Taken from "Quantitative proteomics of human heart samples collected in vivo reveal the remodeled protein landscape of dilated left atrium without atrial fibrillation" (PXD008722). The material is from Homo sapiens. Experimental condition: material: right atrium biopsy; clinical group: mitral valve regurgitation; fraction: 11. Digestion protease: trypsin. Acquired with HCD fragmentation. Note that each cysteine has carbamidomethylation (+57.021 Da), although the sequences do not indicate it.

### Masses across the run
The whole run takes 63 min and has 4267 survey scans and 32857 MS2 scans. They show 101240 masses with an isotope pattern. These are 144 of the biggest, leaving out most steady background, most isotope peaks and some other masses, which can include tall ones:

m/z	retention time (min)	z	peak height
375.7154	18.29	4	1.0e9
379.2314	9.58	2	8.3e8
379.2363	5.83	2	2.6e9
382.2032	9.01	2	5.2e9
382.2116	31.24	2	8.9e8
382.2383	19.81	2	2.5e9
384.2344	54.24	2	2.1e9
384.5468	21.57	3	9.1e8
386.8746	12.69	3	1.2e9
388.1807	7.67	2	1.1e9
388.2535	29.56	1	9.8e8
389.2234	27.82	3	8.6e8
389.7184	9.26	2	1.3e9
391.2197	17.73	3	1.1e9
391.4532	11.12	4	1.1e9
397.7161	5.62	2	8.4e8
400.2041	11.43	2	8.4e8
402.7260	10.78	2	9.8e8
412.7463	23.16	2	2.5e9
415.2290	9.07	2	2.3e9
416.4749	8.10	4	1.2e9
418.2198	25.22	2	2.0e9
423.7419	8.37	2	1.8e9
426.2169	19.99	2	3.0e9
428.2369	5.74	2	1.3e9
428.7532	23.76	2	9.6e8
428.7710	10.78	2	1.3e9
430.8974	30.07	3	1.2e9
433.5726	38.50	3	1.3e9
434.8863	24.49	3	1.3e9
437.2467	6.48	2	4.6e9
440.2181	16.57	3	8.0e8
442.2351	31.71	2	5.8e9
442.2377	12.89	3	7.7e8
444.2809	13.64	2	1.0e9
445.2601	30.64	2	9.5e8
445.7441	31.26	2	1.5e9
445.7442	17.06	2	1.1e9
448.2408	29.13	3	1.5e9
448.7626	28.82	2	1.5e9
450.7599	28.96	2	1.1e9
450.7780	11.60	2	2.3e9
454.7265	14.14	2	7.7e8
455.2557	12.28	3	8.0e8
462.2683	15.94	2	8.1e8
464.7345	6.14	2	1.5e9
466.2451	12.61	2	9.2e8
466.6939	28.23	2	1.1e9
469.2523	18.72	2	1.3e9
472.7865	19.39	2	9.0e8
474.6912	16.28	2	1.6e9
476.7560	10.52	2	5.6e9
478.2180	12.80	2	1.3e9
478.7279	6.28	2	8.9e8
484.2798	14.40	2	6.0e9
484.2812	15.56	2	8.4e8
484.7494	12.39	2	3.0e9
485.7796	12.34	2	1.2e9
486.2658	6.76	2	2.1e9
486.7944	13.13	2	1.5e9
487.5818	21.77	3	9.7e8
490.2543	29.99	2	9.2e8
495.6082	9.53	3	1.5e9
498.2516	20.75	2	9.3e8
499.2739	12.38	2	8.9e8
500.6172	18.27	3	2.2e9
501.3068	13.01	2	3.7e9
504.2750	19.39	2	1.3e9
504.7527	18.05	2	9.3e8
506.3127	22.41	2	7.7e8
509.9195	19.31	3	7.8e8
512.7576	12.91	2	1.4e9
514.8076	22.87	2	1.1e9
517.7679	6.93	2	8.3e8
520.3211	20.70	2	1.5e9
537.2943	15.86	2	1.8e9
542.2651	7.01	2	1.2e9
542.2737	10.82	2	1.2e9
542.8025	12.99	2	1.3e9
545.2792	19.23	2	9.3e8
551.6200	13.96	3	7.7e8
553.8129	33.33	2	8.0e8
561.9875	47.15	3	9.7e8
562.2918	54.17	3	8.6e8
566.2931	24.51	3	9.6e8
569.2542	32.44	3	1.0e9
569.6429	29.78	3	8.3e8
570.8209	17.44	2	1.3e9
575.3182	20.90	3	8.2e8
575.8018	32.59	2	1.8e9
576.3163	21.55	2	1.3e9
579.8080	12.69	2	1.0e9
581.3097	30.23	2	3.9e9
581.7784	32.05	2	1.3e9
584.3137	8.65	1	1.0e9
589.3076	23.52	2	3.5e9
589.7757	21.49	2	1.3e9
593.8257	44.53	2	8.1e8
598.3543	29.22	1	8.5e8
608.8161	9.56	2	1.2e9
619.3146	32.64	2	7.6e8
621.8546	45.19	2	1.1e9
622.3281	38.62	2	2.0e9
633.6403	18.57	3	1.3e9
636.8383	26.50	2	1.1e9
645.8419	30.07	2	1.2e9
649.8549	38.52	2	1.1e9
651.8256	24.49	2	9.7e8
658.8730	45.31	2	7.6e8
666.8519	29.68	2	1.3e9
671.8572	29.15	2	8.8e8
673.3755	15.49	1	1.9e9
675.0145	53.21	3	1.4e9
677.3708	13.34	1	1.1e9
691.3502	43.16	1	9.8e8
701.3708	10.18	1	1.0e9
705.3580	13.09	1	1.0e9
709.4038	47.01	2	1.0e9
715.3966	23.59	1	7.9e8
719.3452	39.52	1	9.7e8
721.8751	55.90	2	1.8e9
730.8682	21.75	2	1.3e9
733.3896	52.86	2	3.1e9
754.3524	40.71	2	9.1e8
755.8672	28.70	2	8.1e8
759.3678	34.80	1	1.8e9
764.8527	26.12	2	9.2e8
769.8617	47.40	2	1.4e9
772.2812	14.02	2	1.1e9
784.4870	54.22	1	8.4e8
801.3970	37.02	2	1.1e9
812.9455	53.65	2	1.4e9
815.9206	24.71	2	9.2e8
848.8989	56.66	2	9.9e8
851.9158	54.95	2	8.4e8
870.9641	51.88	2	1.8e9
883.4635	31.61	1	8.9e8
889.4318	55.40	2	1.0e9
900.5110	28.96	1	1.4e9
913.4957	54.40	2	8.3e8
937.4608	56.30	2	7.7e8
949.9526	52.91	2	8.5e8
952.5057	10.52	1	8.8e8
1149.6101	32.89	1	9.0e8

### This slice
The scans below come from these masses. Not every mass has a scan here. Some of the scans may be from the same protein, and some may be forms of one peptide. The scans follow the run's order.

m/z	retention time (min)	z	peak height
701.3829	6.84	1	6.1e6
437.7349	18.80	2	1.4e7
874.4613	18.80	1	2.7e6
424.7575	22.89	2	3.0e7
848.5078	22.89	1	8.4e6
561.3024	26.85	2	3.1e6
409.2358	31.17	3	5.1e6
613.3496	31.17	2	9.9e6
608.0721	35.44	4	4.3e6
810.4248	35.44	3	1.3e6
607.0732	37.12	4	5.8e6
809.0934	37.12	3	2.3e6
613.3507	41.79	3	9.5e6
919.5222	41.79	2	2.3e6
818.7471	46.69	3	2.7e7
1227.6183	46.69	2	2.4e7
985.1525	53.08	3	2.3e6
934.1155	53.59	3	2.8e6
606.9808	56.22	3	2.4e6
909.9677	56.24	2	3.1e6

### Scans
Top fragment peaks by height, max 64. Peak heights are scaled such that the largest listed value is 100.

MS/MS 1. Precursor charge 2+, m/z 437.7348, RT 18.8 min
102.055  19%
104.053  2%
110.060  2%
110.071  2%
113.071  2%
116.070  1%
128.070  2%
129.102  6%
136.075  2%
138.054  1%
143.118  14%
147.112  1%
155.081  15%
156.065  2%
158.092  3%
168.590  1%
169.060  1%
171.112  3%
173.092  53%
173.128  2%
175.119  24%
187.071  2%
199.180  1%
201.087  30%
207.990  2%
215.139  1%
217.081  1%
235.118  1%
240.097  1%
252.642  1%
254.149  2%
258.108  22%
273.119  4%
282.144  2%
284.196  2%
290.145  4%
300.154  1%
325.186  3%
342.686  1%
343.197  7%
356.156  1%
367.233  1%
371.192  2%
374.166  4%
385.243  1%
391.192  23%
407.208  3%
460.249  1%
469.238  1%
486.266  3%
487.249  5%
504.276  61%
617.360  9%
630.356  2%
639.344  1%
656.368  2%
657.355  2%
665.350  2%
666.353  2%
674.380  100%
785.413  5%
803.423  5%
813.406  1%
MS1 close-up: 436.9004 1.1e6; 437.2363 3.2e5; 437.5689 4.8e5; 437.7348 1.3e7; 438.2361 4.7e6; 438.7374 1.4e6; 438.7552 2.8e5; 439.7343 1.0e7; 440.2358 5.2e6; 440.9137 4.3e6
Likeliest peptide: AEGILTDR
Confidence: 99%
Peak assignments:
674.380 y6
504.276 y4
173.092 a2
201.087 b2
175.119 y1
391.192 y3
258.108 b3
102.055 immonium E
143.118 internal GI-CO
617.360 y5
343.197 a4
785.413 y7-H2O
803.423 y7
487.249 y4-NH3
374.166 y3-NH3
290.145 y2
273.119 y2-NH3
486.266 y4-H2O
158.092 y1-NH3
171.112 internal GI
657.355 y6-NH3
284.196 internal GIL
282.144 internal EGI-H2O
656.368 y6-H2O
187.071 internal EG
371.192 b4
215.139 internal LT
169.060 internal EG-H2O
385.243 internal GILT
252.642 y4²⁺
217.081 internal TD
240.097 b3-H2O
300.154 internal EGI

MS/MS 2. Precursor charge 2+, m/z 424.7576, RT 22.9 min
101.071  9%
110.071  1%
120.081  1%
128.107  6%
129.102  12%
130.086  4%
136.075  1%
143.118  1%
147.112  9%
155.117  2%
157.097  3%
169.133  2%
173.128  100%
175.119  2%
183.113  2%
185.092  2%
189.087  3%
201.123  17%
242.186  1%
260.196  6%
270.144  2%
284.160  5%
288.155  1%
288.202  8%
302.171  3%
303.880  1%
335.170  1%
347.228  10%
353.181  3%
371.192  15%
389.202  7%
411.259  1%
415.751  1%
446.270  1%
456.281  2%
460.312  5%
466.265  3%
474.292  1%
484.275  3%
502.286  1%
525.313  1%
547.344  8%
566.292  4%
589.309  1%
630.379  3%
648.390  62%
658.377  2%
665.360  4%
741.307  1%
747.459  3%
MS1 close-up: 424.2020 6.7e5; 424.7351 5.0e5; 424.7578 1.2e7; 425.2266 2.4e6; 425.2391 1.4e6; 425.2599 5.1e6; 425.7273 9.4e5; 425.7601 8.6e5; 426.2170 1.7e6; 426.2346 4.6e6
Likeliest peptide: TVTSLSIK
Confidence: 99%
Peak assignments:
173.128 a2
648.390 y6
201.123 b2
371.192 b4-H2O
129.102 y1-H2O
347.228 y3
147.112 y1
547.344 y5
389.202 b4
260.196 y2
284.160 b3-H2O
460.312 y4
130.086 y1-NH3
484.275 b5-H2O
630.379 y6-H2O
189.087 internal TS
302.171 b3
747.459 y7
183.113 b2-H2O
270.144 internal VTS-H2O
474.292 a5
288.155 internal VTS
415.751 precursor-H2O²⁺
242.186 y2-H2O
502.286 b5

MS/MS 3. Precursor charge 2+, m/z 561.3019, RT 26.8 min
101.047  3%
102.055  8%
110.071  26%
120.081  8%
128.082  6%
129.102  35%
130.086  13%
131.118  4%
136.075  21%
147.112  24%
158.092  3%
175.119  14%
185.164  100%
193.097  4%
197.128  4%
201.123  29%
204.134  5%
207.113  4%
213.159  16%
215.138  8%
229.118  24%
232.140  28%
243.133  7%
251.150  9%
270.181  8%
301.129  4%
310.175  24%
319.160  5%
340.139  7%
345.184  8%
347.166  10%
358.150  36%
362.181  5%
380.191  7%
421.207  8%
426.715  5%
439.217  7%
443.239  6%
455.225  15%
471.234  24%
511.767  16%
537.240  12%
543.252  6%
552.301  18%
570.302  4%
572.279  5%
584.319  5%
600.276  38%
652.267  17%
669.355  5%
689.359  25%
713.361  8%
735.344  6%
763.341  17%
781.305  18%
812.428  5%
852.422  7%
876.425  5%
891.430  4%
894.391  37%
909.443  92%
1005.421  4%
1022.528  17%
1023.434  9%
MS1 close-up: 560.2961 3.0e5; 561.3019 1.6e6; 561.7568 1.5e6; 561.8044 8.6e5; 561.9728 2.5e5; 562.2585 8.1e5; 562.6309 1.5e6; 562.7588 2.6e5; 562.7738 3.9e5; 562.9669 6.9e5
Likeliest peptide: VIGYHLEYK
Confidence: 99%
Peak assignments:
185.164 a2
909.443 y7
358.150 internal GYH
129.102 y1-H2O
110.071 immonium H
689.359 y5
310.175 y2
471.234 internal IGYH
147.112 y1
136.075 immonium Y
552.301 y4
1022.528 y8
511.767 y8²⁺
213.159 b2
455.225 y7²⁺
130.086 y1-NH3
251.150 internal HL
421.207 y3-H2O
102.055 immonium E
215.138 internal LE-CO
270.181 b3
345.184 y5²⁺
852.422 y6
439.217 y3
243.133 internal LE
380.191 internal HLE
543.252 internal YHLE
426.715 y6²⁺
812.428 b7
362.181 internal HLE-H2O
570.302 b5
891.430 y7-H2O
301.129 internal YH

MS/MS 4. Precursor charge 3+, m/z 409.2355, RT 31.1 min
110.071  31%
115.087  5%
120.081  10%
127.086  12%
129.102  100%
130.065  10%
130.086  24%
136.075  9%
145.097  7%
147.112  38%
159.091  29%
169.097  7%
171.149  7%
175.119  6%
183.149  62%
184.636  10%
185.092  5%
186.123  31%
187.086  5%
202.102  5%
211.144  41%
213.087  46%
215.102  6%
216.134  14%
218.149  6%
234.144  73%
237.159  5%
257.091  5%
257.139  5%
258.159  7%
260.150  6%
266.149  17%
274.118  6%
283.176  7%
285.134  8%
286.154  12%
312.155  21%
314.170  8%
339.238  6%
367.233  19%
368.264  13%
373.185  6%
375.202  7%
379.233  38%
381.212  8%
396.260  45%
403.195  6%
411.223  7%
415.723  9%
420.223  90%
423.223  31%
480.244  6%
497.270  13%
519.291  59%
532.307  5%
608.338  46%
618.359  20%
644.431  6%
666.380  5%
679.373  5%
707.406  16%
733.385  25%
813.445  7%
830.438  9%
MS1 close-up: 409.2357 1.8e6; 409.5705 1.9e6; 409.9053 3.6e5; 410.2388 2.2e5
Likeliest peptide: GKPIPDVVWSK
Confidence: 99%
Peak assignments:
129.102 y1-H2O
420.223 y3
234.144 y2
183.149 internal PI-CO
519.291 y4
213.087 internal PD
608.338 b6
396.260 b4
211.144 internal PI
379.233 b4-NH3
147.112 y1
186.123 b2
423.223 internal PIPD
159.091 immonium W
733.385 y6
130.086 y1-NH3
312.155 internal PDV
618.359 y5
266.149 b3-NH3
707.406 b7
216.134 y2-H2O
368.264 a4
286.154 internal VW
830.438 y7
415.723 y7²⁺
314.170 internal DVV
258.159 internal VW-CO
411.223 internal PDVV
283.176 b3
169.097 b2-NH3
215.102 internal DV
274.118 internal WS
403.195 y3-NH3
260.150 y4²⁺
339.238 internal KPI
373.185 internal VWS
185.092 internal PD-CO
202.102 y3-NH3²⁺

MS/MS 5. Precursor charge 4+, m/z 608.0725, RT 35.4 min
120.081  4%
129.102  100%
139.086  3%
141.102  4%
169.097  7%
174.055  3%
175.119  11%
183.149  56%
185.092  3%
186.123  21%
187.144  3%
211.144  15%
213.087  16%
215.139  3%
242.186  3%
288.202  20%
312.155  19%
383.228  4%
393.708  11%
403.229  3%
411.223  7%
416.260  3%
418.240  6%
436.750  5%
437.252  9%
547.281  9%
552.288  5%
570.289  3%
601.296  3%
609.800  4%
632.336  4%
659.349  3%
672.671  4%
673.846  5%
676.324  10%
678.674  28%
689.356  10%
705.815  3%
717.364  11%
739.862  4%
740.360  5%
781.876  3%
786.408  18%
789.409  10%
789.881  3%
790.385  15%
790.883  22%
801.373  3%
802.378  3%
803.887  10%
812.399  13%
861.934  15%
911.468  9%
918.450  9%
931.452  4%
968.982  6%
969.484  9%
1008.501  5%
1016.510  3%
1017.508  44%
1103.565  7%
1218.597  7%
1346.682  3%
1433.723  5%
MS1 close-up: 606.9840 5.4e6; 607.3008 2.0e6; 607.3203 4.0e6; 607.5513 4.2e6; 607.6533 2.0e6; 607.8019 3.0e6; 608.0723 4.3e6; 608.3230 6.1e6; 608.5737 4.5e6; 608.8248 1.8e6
Relative to scan 4, the neutral mass is about 1203.58 Da heavier. Shared peaks include that scan's b2. Moved by the same mass, divided by the ion's charge: scan 4's y4²⁺ to 861.934 (y15²⁺ here), y7²⁺ to 1017.508 (y18²⁺ here).
Likeliest peptide: GKPIPDVVW(+3.99)SKDGKELEETAAR
Confidence: 90%
Peak assignments:
1017.508 y18²⁺
678.674 y18³⁺
186.123 b2
312.155 internal PDV
861.934 y15²⁺
812.399 y14²⁺
175.119 y1
717.364 y13²⁺
676.324 y6
789.409 y7
803.887 y14-NH3²⁺
918.450 y8
547.281 y5
969.484 y17²⁺ isotope
911.468 y16²⁺
1103.565 y10
1218.597 y11
169.097 b2-NH3
411.223 internal PDVV
418.240 y4
968.982 y17²⁺
1433.723 y13
1008.501 y18-H2O²⁺
552.288 y10²⁺
673.846 y12²⁺
609.800 y11²⁺
601.296 internal PDVVW(+3.99)
1346.682 y12

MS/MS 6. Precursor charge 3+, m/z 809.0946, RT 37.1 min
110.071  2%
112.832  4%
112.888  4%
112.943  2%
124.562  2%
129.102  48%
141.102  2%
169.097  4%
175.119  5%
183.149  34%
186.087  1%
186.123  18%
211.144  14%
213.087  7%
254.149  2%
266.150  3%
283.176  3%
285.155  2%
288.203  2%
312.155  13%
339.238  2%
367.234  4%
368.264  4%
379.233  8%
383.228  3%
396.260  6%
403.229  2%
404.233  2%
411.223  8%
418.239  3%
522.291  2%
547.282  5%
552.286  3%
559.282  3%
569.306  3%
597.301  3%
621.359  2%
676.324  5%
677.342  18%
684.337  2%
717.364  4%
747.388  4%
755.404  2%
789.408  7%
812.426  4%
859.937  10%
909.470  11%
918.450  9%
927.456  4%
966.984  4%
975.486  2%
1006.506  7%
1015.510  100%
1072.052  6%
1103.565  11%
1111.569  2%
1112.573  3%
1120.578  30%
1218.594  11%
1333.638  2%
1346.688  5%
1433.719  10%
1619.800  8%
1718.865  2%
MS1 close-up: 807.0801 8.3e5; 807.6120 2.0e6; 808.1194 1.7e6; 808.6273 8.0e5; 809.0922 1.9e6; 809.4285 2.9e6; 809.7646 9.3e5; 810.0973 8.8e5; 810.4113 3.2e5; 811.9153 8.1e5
Compared with scan 5, this peptide measures about 4.00 Da lighter. Recurring here: scan 5's y7, y8, y10, y10²⁺, y11, y12, y13 and y13²⁺. Moved by the same mass, divided by the ion's charge: that scan's y15²⁺ to 859.937, y16²⁺ to 909.470, y17²⁺ to 966.984, y18²⁺ to 1015.510.
Likeliest peptide: GKPIPDVVWSKDGKELEETAAR
Confidence: 99%
Peak assignments:
1015.510 y18²⁺
183.149 internal PI-CO
1120.578 y20²⁺
186.123 b2
211.144 internal PI
312.155 internal PDV
909.470 y16²⁺
1103.565 y10
1218.594 y11
1433.719 y13
859.937 y15²⁺
918.450 y8
379.233 b4-NH3
1619.800 y14
411.223 internal PDVV
789.408 y7
1006.506 y18-H2O²⁺
213.087 internal PD
396.260 b4
1072.052 y19²⁺
676.324 y6
175.119 y1
1346.688 y12
547.282 y5
717.364 y13²⁺
169.097 b2-NH3
368.264 a4
966.984 y17²⁺
747.388 y20³⁺
283.176 b3
418.239 y4
597.301 internal PDVVW
266.150 b3-NH3
552.286 y10²⁺
621.359 internal PIPDVV
522.291 internal PIPDV
1718.865 y15
1111.569 y20-H2O²⁺
684.337 internal PDVVWS
339.238 internal KPI

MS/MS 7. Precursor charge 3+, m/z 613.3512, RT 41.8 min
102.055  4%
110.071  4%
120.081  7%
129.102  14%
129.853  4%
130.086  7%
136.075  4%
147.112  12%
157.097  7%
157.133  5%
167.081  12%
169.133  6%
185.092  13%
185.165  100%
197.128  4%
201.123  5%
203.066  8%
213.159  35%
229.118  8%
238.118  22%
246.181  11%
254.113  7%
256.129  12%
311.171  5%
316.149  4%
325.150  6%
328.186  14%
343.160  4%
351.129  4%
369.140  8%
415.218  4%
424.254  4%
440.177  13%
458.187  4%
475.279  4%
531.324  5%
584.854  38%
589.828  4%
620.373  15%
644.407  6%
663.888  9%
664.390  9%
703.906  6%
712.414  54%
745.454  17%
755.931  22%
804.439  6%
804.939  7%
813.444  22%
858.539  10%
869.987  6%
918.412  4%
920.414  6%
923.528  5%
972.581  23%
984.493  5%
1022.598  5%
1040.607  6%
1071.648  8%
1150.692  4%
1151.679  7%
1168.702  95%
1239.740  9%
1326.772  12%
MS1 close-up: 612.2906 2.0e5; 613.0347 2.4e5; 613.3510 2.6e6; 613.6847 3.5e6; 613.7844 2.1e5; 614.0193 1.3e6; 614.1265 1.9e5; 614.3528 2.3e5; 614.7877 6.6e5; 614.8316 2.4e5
Likeliest peptide: VLDSPSAPVNLTIREVK
Confidence: 99%
Peak assignments:
185.165 a2
1168.702 y10
712.414 y13²⁺
584.854 y10²⁺
213.159 b2
972.581 y8
813.444 y15²⁺
755.931 y14²⁺
238.118 internal PSA-H2O
745.454 y6
620.373 y11²⁺
328.186 b3
129.102 y1-H2O
185.092 internal SP
256.129 internal PSA
167.081 internal SP-H2O
1326.772 y12
147.112 y1
246.181 y2
858.539 y7
664.390 y12²⁺ isotope
1239.740 y11
663.888 y12²⁺
229.118 internal LD
203.066 internal DS
1071.648 y9
804.939 y15-NH3²⁺
1151.679 y10-NH3
157.097 internal SP-CO
130.086 y1-NH3
869.987 y16²⁺
169.133 internal PV-CO
703.906 y13-NH3²⁺
644.407 y5
804.439 y15-H2O²⁺
201.123 internal LD-CO
531.324 y4
311.171 internal PVN
316.149 internal LDS
197.128 internal PV
102.055 immonium E
1150.692 y10-H2O
424.254 internal PVNL
415.218 b4
343.160 internal SPSA

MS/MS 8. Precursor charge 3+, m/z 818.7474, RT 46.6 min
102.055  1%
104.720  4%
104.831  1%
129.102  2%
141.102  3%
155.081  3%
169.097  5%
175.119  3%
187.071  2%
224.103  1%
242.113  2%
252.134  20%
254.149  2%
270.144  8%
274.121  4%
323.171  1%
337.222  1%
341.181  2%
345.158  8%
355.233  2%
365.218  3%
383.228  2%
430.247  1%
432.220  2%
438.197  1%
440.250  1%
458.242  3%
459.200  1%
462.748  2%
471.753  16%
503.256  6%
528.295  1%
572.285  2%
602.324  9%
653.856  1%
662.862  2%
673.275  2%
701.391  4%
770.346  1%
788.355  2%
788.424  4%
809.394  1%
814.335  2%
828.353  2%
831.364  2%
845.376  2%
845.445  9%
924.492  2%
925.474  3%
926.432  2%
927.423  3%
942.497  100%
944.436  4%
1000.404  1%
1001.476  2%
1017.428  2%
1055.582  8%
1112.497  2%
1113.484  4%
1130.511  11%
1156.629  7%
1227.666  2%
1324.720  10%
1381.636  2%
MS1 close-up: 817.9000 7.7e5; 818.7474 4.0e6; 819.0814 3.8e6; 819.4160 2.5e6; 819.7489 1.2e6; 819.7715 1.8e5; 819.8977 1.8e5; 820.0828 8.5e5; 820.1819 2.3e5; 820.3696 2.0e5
Likeliest peptide: ICAINSEGVGEPATLPGSVVAQER
Confidence: 99%
Peak assignments:
942.497 y9
252.134 y4²⁺
471.753 y9²⁺
1130.511 b11
1324.720 y13
845.445 y8
602.324 y5
270.144 internal PAT
345.158 b3
1055.582 y10
1156.629 y11
503.256 y4
169.097 internal PA
274.121 b2
788.424 y7
1113.484 b11-NH3
701.391 y6
141.102 internal PA-CO
175.119 y1
925.474 y9-NH3
458.242 b4
927.423 b9-NH3
155.081 internal PG
662.862 y13²⁺
187.071 internal EG
1112.497 b11-H2O
462.748 y9-H2O²⁺
341.181 internal PGSV
845.376 b8
572.285 b5
1001.476 b10
1381.636 b14-H2O
828.353 b8-NH3
242.113 internal PGS
383.228 internal PATL
788.355 b7
1227.666 y12
432.220 y3
926.432 b9-H2O
924.492 y9-H2O
459.200 internal CAIN
653.856 y13-H2O²⁺
770.346 b7-H2O
102.055 immonium E
440.250 internal PGSVV
224.103 internal PGS-H2O
528.295 y10²⁺
430.247 a4

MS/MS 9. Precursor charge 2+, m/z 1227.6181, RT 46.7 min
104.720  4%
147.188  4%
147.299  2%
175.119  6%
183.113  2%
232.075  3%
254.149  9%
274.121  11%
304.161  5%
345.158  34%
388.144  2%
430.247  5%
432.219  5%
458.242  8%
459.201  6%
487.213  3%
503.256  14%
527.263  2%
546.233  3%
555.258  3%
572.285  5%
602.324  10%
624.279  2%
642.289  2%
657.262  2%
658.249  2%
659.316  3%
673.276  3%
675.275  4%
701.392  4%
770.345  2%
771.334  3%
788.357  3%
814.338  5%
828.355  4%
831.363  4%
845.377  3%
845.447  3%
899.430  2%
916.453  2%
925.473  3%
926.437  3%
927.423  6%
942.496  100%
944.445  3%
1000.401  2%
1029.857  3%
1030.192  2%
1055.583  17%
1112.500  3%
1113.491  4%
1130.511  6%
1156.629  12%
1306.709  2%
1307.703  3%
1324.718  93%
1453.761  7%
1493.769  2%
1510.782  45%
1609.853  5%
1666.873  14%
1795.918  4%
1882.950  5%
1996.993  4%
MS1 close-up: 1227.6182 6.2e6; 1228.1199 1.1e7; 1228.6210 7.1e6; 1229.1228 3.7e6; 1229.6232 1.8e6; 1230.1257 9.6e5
The same neutral mass as scan 8, in a different charge state and at about the same time. The peaks in common include that scan's y4, y5, y6, y8, y9, y10, y11 and y13.
Likeliest peptide: ICAINSEGVGEPATLPGSVVAQER
Confidence: 99%
Peak assignments:
942.496 y9
1324.718 y13
1510.782 y15
345.158 b3
1055.583 y10
1666.873 y17
503.256 y4
1156.629 y11
274.121 b2
602.324 y5
458.242 b4
1453.761 y14
1130.511 b11
459.201 internal CAIN
175.119 y1
927.423 b9-NH3
432.219 y3
430.247 a4
572.285 b5
1609.853 y16
1882.950 y19
304.161 y2
1996.993 y20
828.355 b8-NH3
701.392 y6
1795.918 y18
1113.491 b11-NH3
944.445 b9
845.447 y8
232.075 internal CA
845.377 b8
1112.500 b11-H2O
925.473 y9-NH3
771.334 b7-NH3
926.437 b9-H2O
555.258 b5-NH3
1307.703 y13-NH3
659.316 b6
788.357 b7
916.453 a9
1306.709 y13-H2O
770.345 b7-H2O
642.289 b6-NH3
388.144 internal NSEG
1493.769 y15-NH3

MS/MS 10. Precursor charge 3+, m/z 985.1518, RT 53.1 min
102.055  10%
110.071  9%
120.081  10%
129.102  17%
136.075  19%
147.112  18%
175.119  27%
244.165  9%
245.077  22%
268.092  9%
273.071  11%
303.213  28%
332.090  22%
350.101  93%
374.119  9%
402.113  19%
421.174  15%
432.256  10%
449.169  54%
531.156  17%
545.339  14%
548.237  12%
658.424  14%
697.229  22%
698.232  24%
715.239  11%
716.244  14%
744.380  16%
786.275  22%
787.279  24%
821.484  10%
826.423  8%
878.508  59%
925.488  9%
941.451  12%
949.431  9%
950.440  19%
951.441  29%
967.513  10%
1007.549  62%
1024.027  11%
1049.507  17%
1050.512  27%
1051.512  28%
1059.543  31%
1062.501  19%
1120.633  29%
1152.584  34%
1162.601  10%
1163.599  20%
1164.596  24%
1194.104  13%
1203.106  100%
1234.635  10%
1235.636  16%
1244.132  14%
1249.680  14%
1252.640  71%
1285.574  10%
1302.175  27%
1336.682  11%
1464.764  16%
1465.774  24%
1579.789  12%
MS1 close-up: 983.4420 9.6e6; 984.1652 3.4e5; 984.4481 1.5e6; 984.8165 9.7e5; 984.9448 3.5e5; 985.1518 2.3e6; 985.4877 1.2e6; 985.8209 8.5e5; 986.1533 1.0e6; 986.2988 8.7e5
Likeliest peptide: DSM(+15.99)VVTWARPVDDGGTEIEGYILEKR selected as M+1
Confidence: 99%
Peak assignments:
1203.106 y21²⁺
350.101 b3
1252.640 y22²⁺
1007.549 y8
878.508 y7
449.169 b4
1152.584 y20²⁺
1059.543 y19²⁺
1120.633 y9
303.213 y2
1302.175 y23²⁺
175.119 y1
1465.774 y13 isotope
332.090 b3-H2O
136.075 immonium Y
1062.501 b9
1464.764 y13
421.174 a4
1244.132 y22-NH3²⁺
658.424 y5
545.339 y4
1249.680 y10
1194.104 y21-H2O²⁺
1579.789 y14
548.237 b5
1024.027 y18²⁺
102.055 immonium E
432.256 y3
821.484 y6

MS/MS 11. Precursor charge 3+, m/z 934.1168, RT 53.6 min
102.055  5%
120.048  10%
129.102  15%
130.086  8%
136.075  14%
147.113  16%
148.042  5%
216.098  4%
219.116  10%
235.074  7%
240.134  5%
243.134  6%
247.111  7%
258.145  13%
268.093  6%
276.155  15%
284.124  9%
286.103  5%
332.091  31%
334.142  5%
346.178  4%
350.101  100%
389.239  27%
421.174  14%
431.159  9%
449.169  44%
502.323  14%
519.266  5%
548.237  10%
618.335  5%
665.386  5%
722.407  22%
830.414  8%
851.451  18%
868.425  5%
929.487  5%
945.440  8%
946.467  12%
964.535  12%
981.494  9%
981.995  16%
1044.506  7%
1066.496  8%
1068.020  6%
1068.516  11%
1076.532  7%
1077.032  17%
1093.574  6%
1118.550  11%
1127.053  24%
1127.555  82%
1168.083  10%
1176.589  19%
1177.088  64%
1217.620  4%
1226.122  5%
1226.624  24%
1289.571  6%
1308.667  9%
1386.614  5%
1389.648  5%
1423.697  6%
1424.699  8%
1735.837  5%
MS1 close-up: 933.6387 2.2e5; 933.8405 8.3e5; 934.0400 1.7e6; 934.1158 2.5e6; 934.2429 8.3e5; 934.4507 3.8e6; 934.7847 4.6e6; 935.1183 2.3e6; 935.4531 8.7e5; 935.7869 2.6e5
Likeliest peptide: DSM(+15.99)VVTW(+3.99)ARPVDDGGTEIEGYILEK
Confidence: 90%
Peak assignments:
350.101 b3
449.169 b4
332.091 b3-H2O
389.239 y3
1127.053 y20²⁺
722.407 y6
1176.589 y21²⁺
851.451 y7
1077.032 y19²⁺ isotope
147.113 y1
981.995 y18²⁺ isotope
129.102 y1-H2O
276.155 y2
421.174 a4
136.075 immonium Y
502.323 y4
258.145 y2-H2O
964.535 y8
1118.550 y20-NH3²⁺
1068.516 y19-NH3²⁺ isotope
548.237 b5
219.116 internal M(+15.99)V-CO
1168.083 y21-NH3²⁺
1308.667 y12
981.494 y18²⁺
431.159 b4-H2O
1424.699 y13 isotope
130.086 y1-NH3
1066.496 b9
1076.532 y19²⁺
247.111 internal M(+15.99)V
235.074 internal SM(+15.99)
1093.574 y9
243.134 internal EI
1423.697 y13
1068.020 y19-NH3²⁺
286.103 b3-CH4SO
1226.122 y22²⁺
519.266 internal TW(+3.99)AR
102.055 immonium E
665.386 y5
334.142 internal SM(+15.99)V
346.178 internal M(+15.99)VV
216.098 internal GGT

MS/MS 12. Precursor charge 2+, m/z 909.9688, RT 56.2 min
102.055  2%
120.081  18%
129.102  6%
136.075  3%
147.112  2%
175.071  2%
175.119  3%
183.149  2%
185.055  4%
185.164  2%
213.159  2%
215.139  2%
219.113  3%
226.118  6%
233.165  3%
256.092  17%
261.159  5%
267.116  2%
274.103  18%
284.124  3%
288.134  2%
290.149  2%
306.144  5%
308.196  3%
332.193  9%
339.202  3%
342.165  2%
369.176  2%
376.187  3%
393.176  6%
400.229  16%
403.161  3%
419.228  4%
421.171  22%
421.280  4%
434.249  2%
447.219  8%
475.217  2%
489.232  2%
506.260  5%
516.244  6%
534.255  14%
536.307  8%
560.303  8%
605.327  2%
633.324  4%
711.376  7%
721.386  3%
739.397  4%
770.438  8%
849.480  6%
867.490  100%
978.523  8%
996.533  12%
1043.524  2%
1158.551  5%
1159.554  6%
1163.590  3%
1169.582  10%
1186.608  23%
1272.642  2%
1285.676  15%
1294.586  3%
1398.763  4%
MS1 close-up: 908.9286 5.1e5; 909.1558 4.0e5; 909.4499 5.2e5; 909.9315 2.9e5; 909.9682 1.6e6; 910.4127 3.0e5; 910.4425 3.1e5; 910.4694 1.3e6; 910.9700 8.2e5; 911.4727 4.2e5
Likeliest peptide: DSAFLVW(+3.99)EPPIIDGGAK
Confidence: 90%
Peak assignments:
867.490 y9
1186.608 y11
421.171 b4
274.103 b3
120.081 immonium F
256.092 b3-H2O
1285.676 y12
534.255 b5
996.533 y10
1169.582 y11-NH3
332.193 y4
536.307 internal PPIID
978.523 y10-H2O
560.303 y6
447.219 y5
770.438 y8
849.480 y9-H2O
393.176 a4
129.102 y1-H2O
516.244 b5-H2O
261.159 internal FL
306.144 internal SAF
506.260 a5
1398.763 y13
185.055 b2-H2O
421.280 internal PPII
419.228 internal SAFL
633.324 b6
403.161 b4-H2O
308.196 internal PPI
233.165 internal FL-CO
219.113 internal AF
147.112 y1
213.159 internal LV
175.071 a2
102.055 immonium E
288.134 internal SAF-H2O
185.164 internal LV-CO
290.149 internal VW(+3.99)
434.249 y9²⁺
605.327 a6

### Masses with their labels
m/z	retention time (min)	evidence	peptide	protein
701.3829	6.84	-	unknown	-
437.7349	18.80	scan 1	AEGILTDR	TTN
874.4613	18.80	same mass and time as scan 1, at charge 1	AEGILTDR	TTN
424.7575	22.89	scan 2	TVTSLSIK	TTN
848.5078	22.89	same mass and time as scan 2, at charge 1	TVTSLSIK	TTN
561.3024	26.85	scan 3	VIGYHLEYK	TTN
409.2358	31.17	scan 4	GKPIPDVVWSK	TTN
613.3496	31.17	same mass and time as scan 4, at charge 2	GKPIPDVVWSK	TTN
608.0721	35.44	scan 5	GKPIPDVVW(+3.99)SKDGKELEETAAR	TTN
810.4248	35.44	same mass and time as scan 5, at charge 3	GKPIPDVVW(+3.99)SKDGKELEETAAR	TTN
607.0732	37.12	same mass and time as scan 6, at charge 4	GKPIPDVVWSKDGKELEETAAR	TTN
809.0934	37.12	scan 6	GKPIPDVVWSKDGKELEETAAR	TTN
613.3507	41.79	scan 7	VLDSPSAPVNLTIREVK	TTN
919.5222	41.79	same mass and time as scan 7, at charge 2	VLDSPSAPVNLTIREVK	TTN
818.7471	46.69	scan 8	ICAINSEGVGEPATLPGSVVAQER	TTN
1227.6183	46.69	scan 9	ICAINSEGVGEPATLPGSVVAQER	TTN
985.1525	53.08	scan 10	DSM(+15.99)VVTWARPVDDGGTEIEGYILEKR selected as M+1	TTN
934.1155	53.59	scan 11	DSM(+15.99)VVTW(+3.99)ARPVDDGGTEIEGYILEK	TTN
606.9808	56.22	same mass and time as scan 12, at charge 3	DSAFLVW(+3.99)EPPIIDGGAK	TTN
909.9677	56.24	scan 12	DSAFLVW(+3.99)EPPIIDGGAK	TTN

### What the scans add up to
- Scans 1, 2, 3, 4, 5, 6, 7, 8, 9, 10, 11 and 12: 10 peptides of Titin (TTN, Q8WZ42). These scans cover residues 25057-25073, 25660-25681, 25843-25868, 26005-26028, 26071-26078, 26122-26138, 26375-26382 and 26545-26553 of its 34350 residues.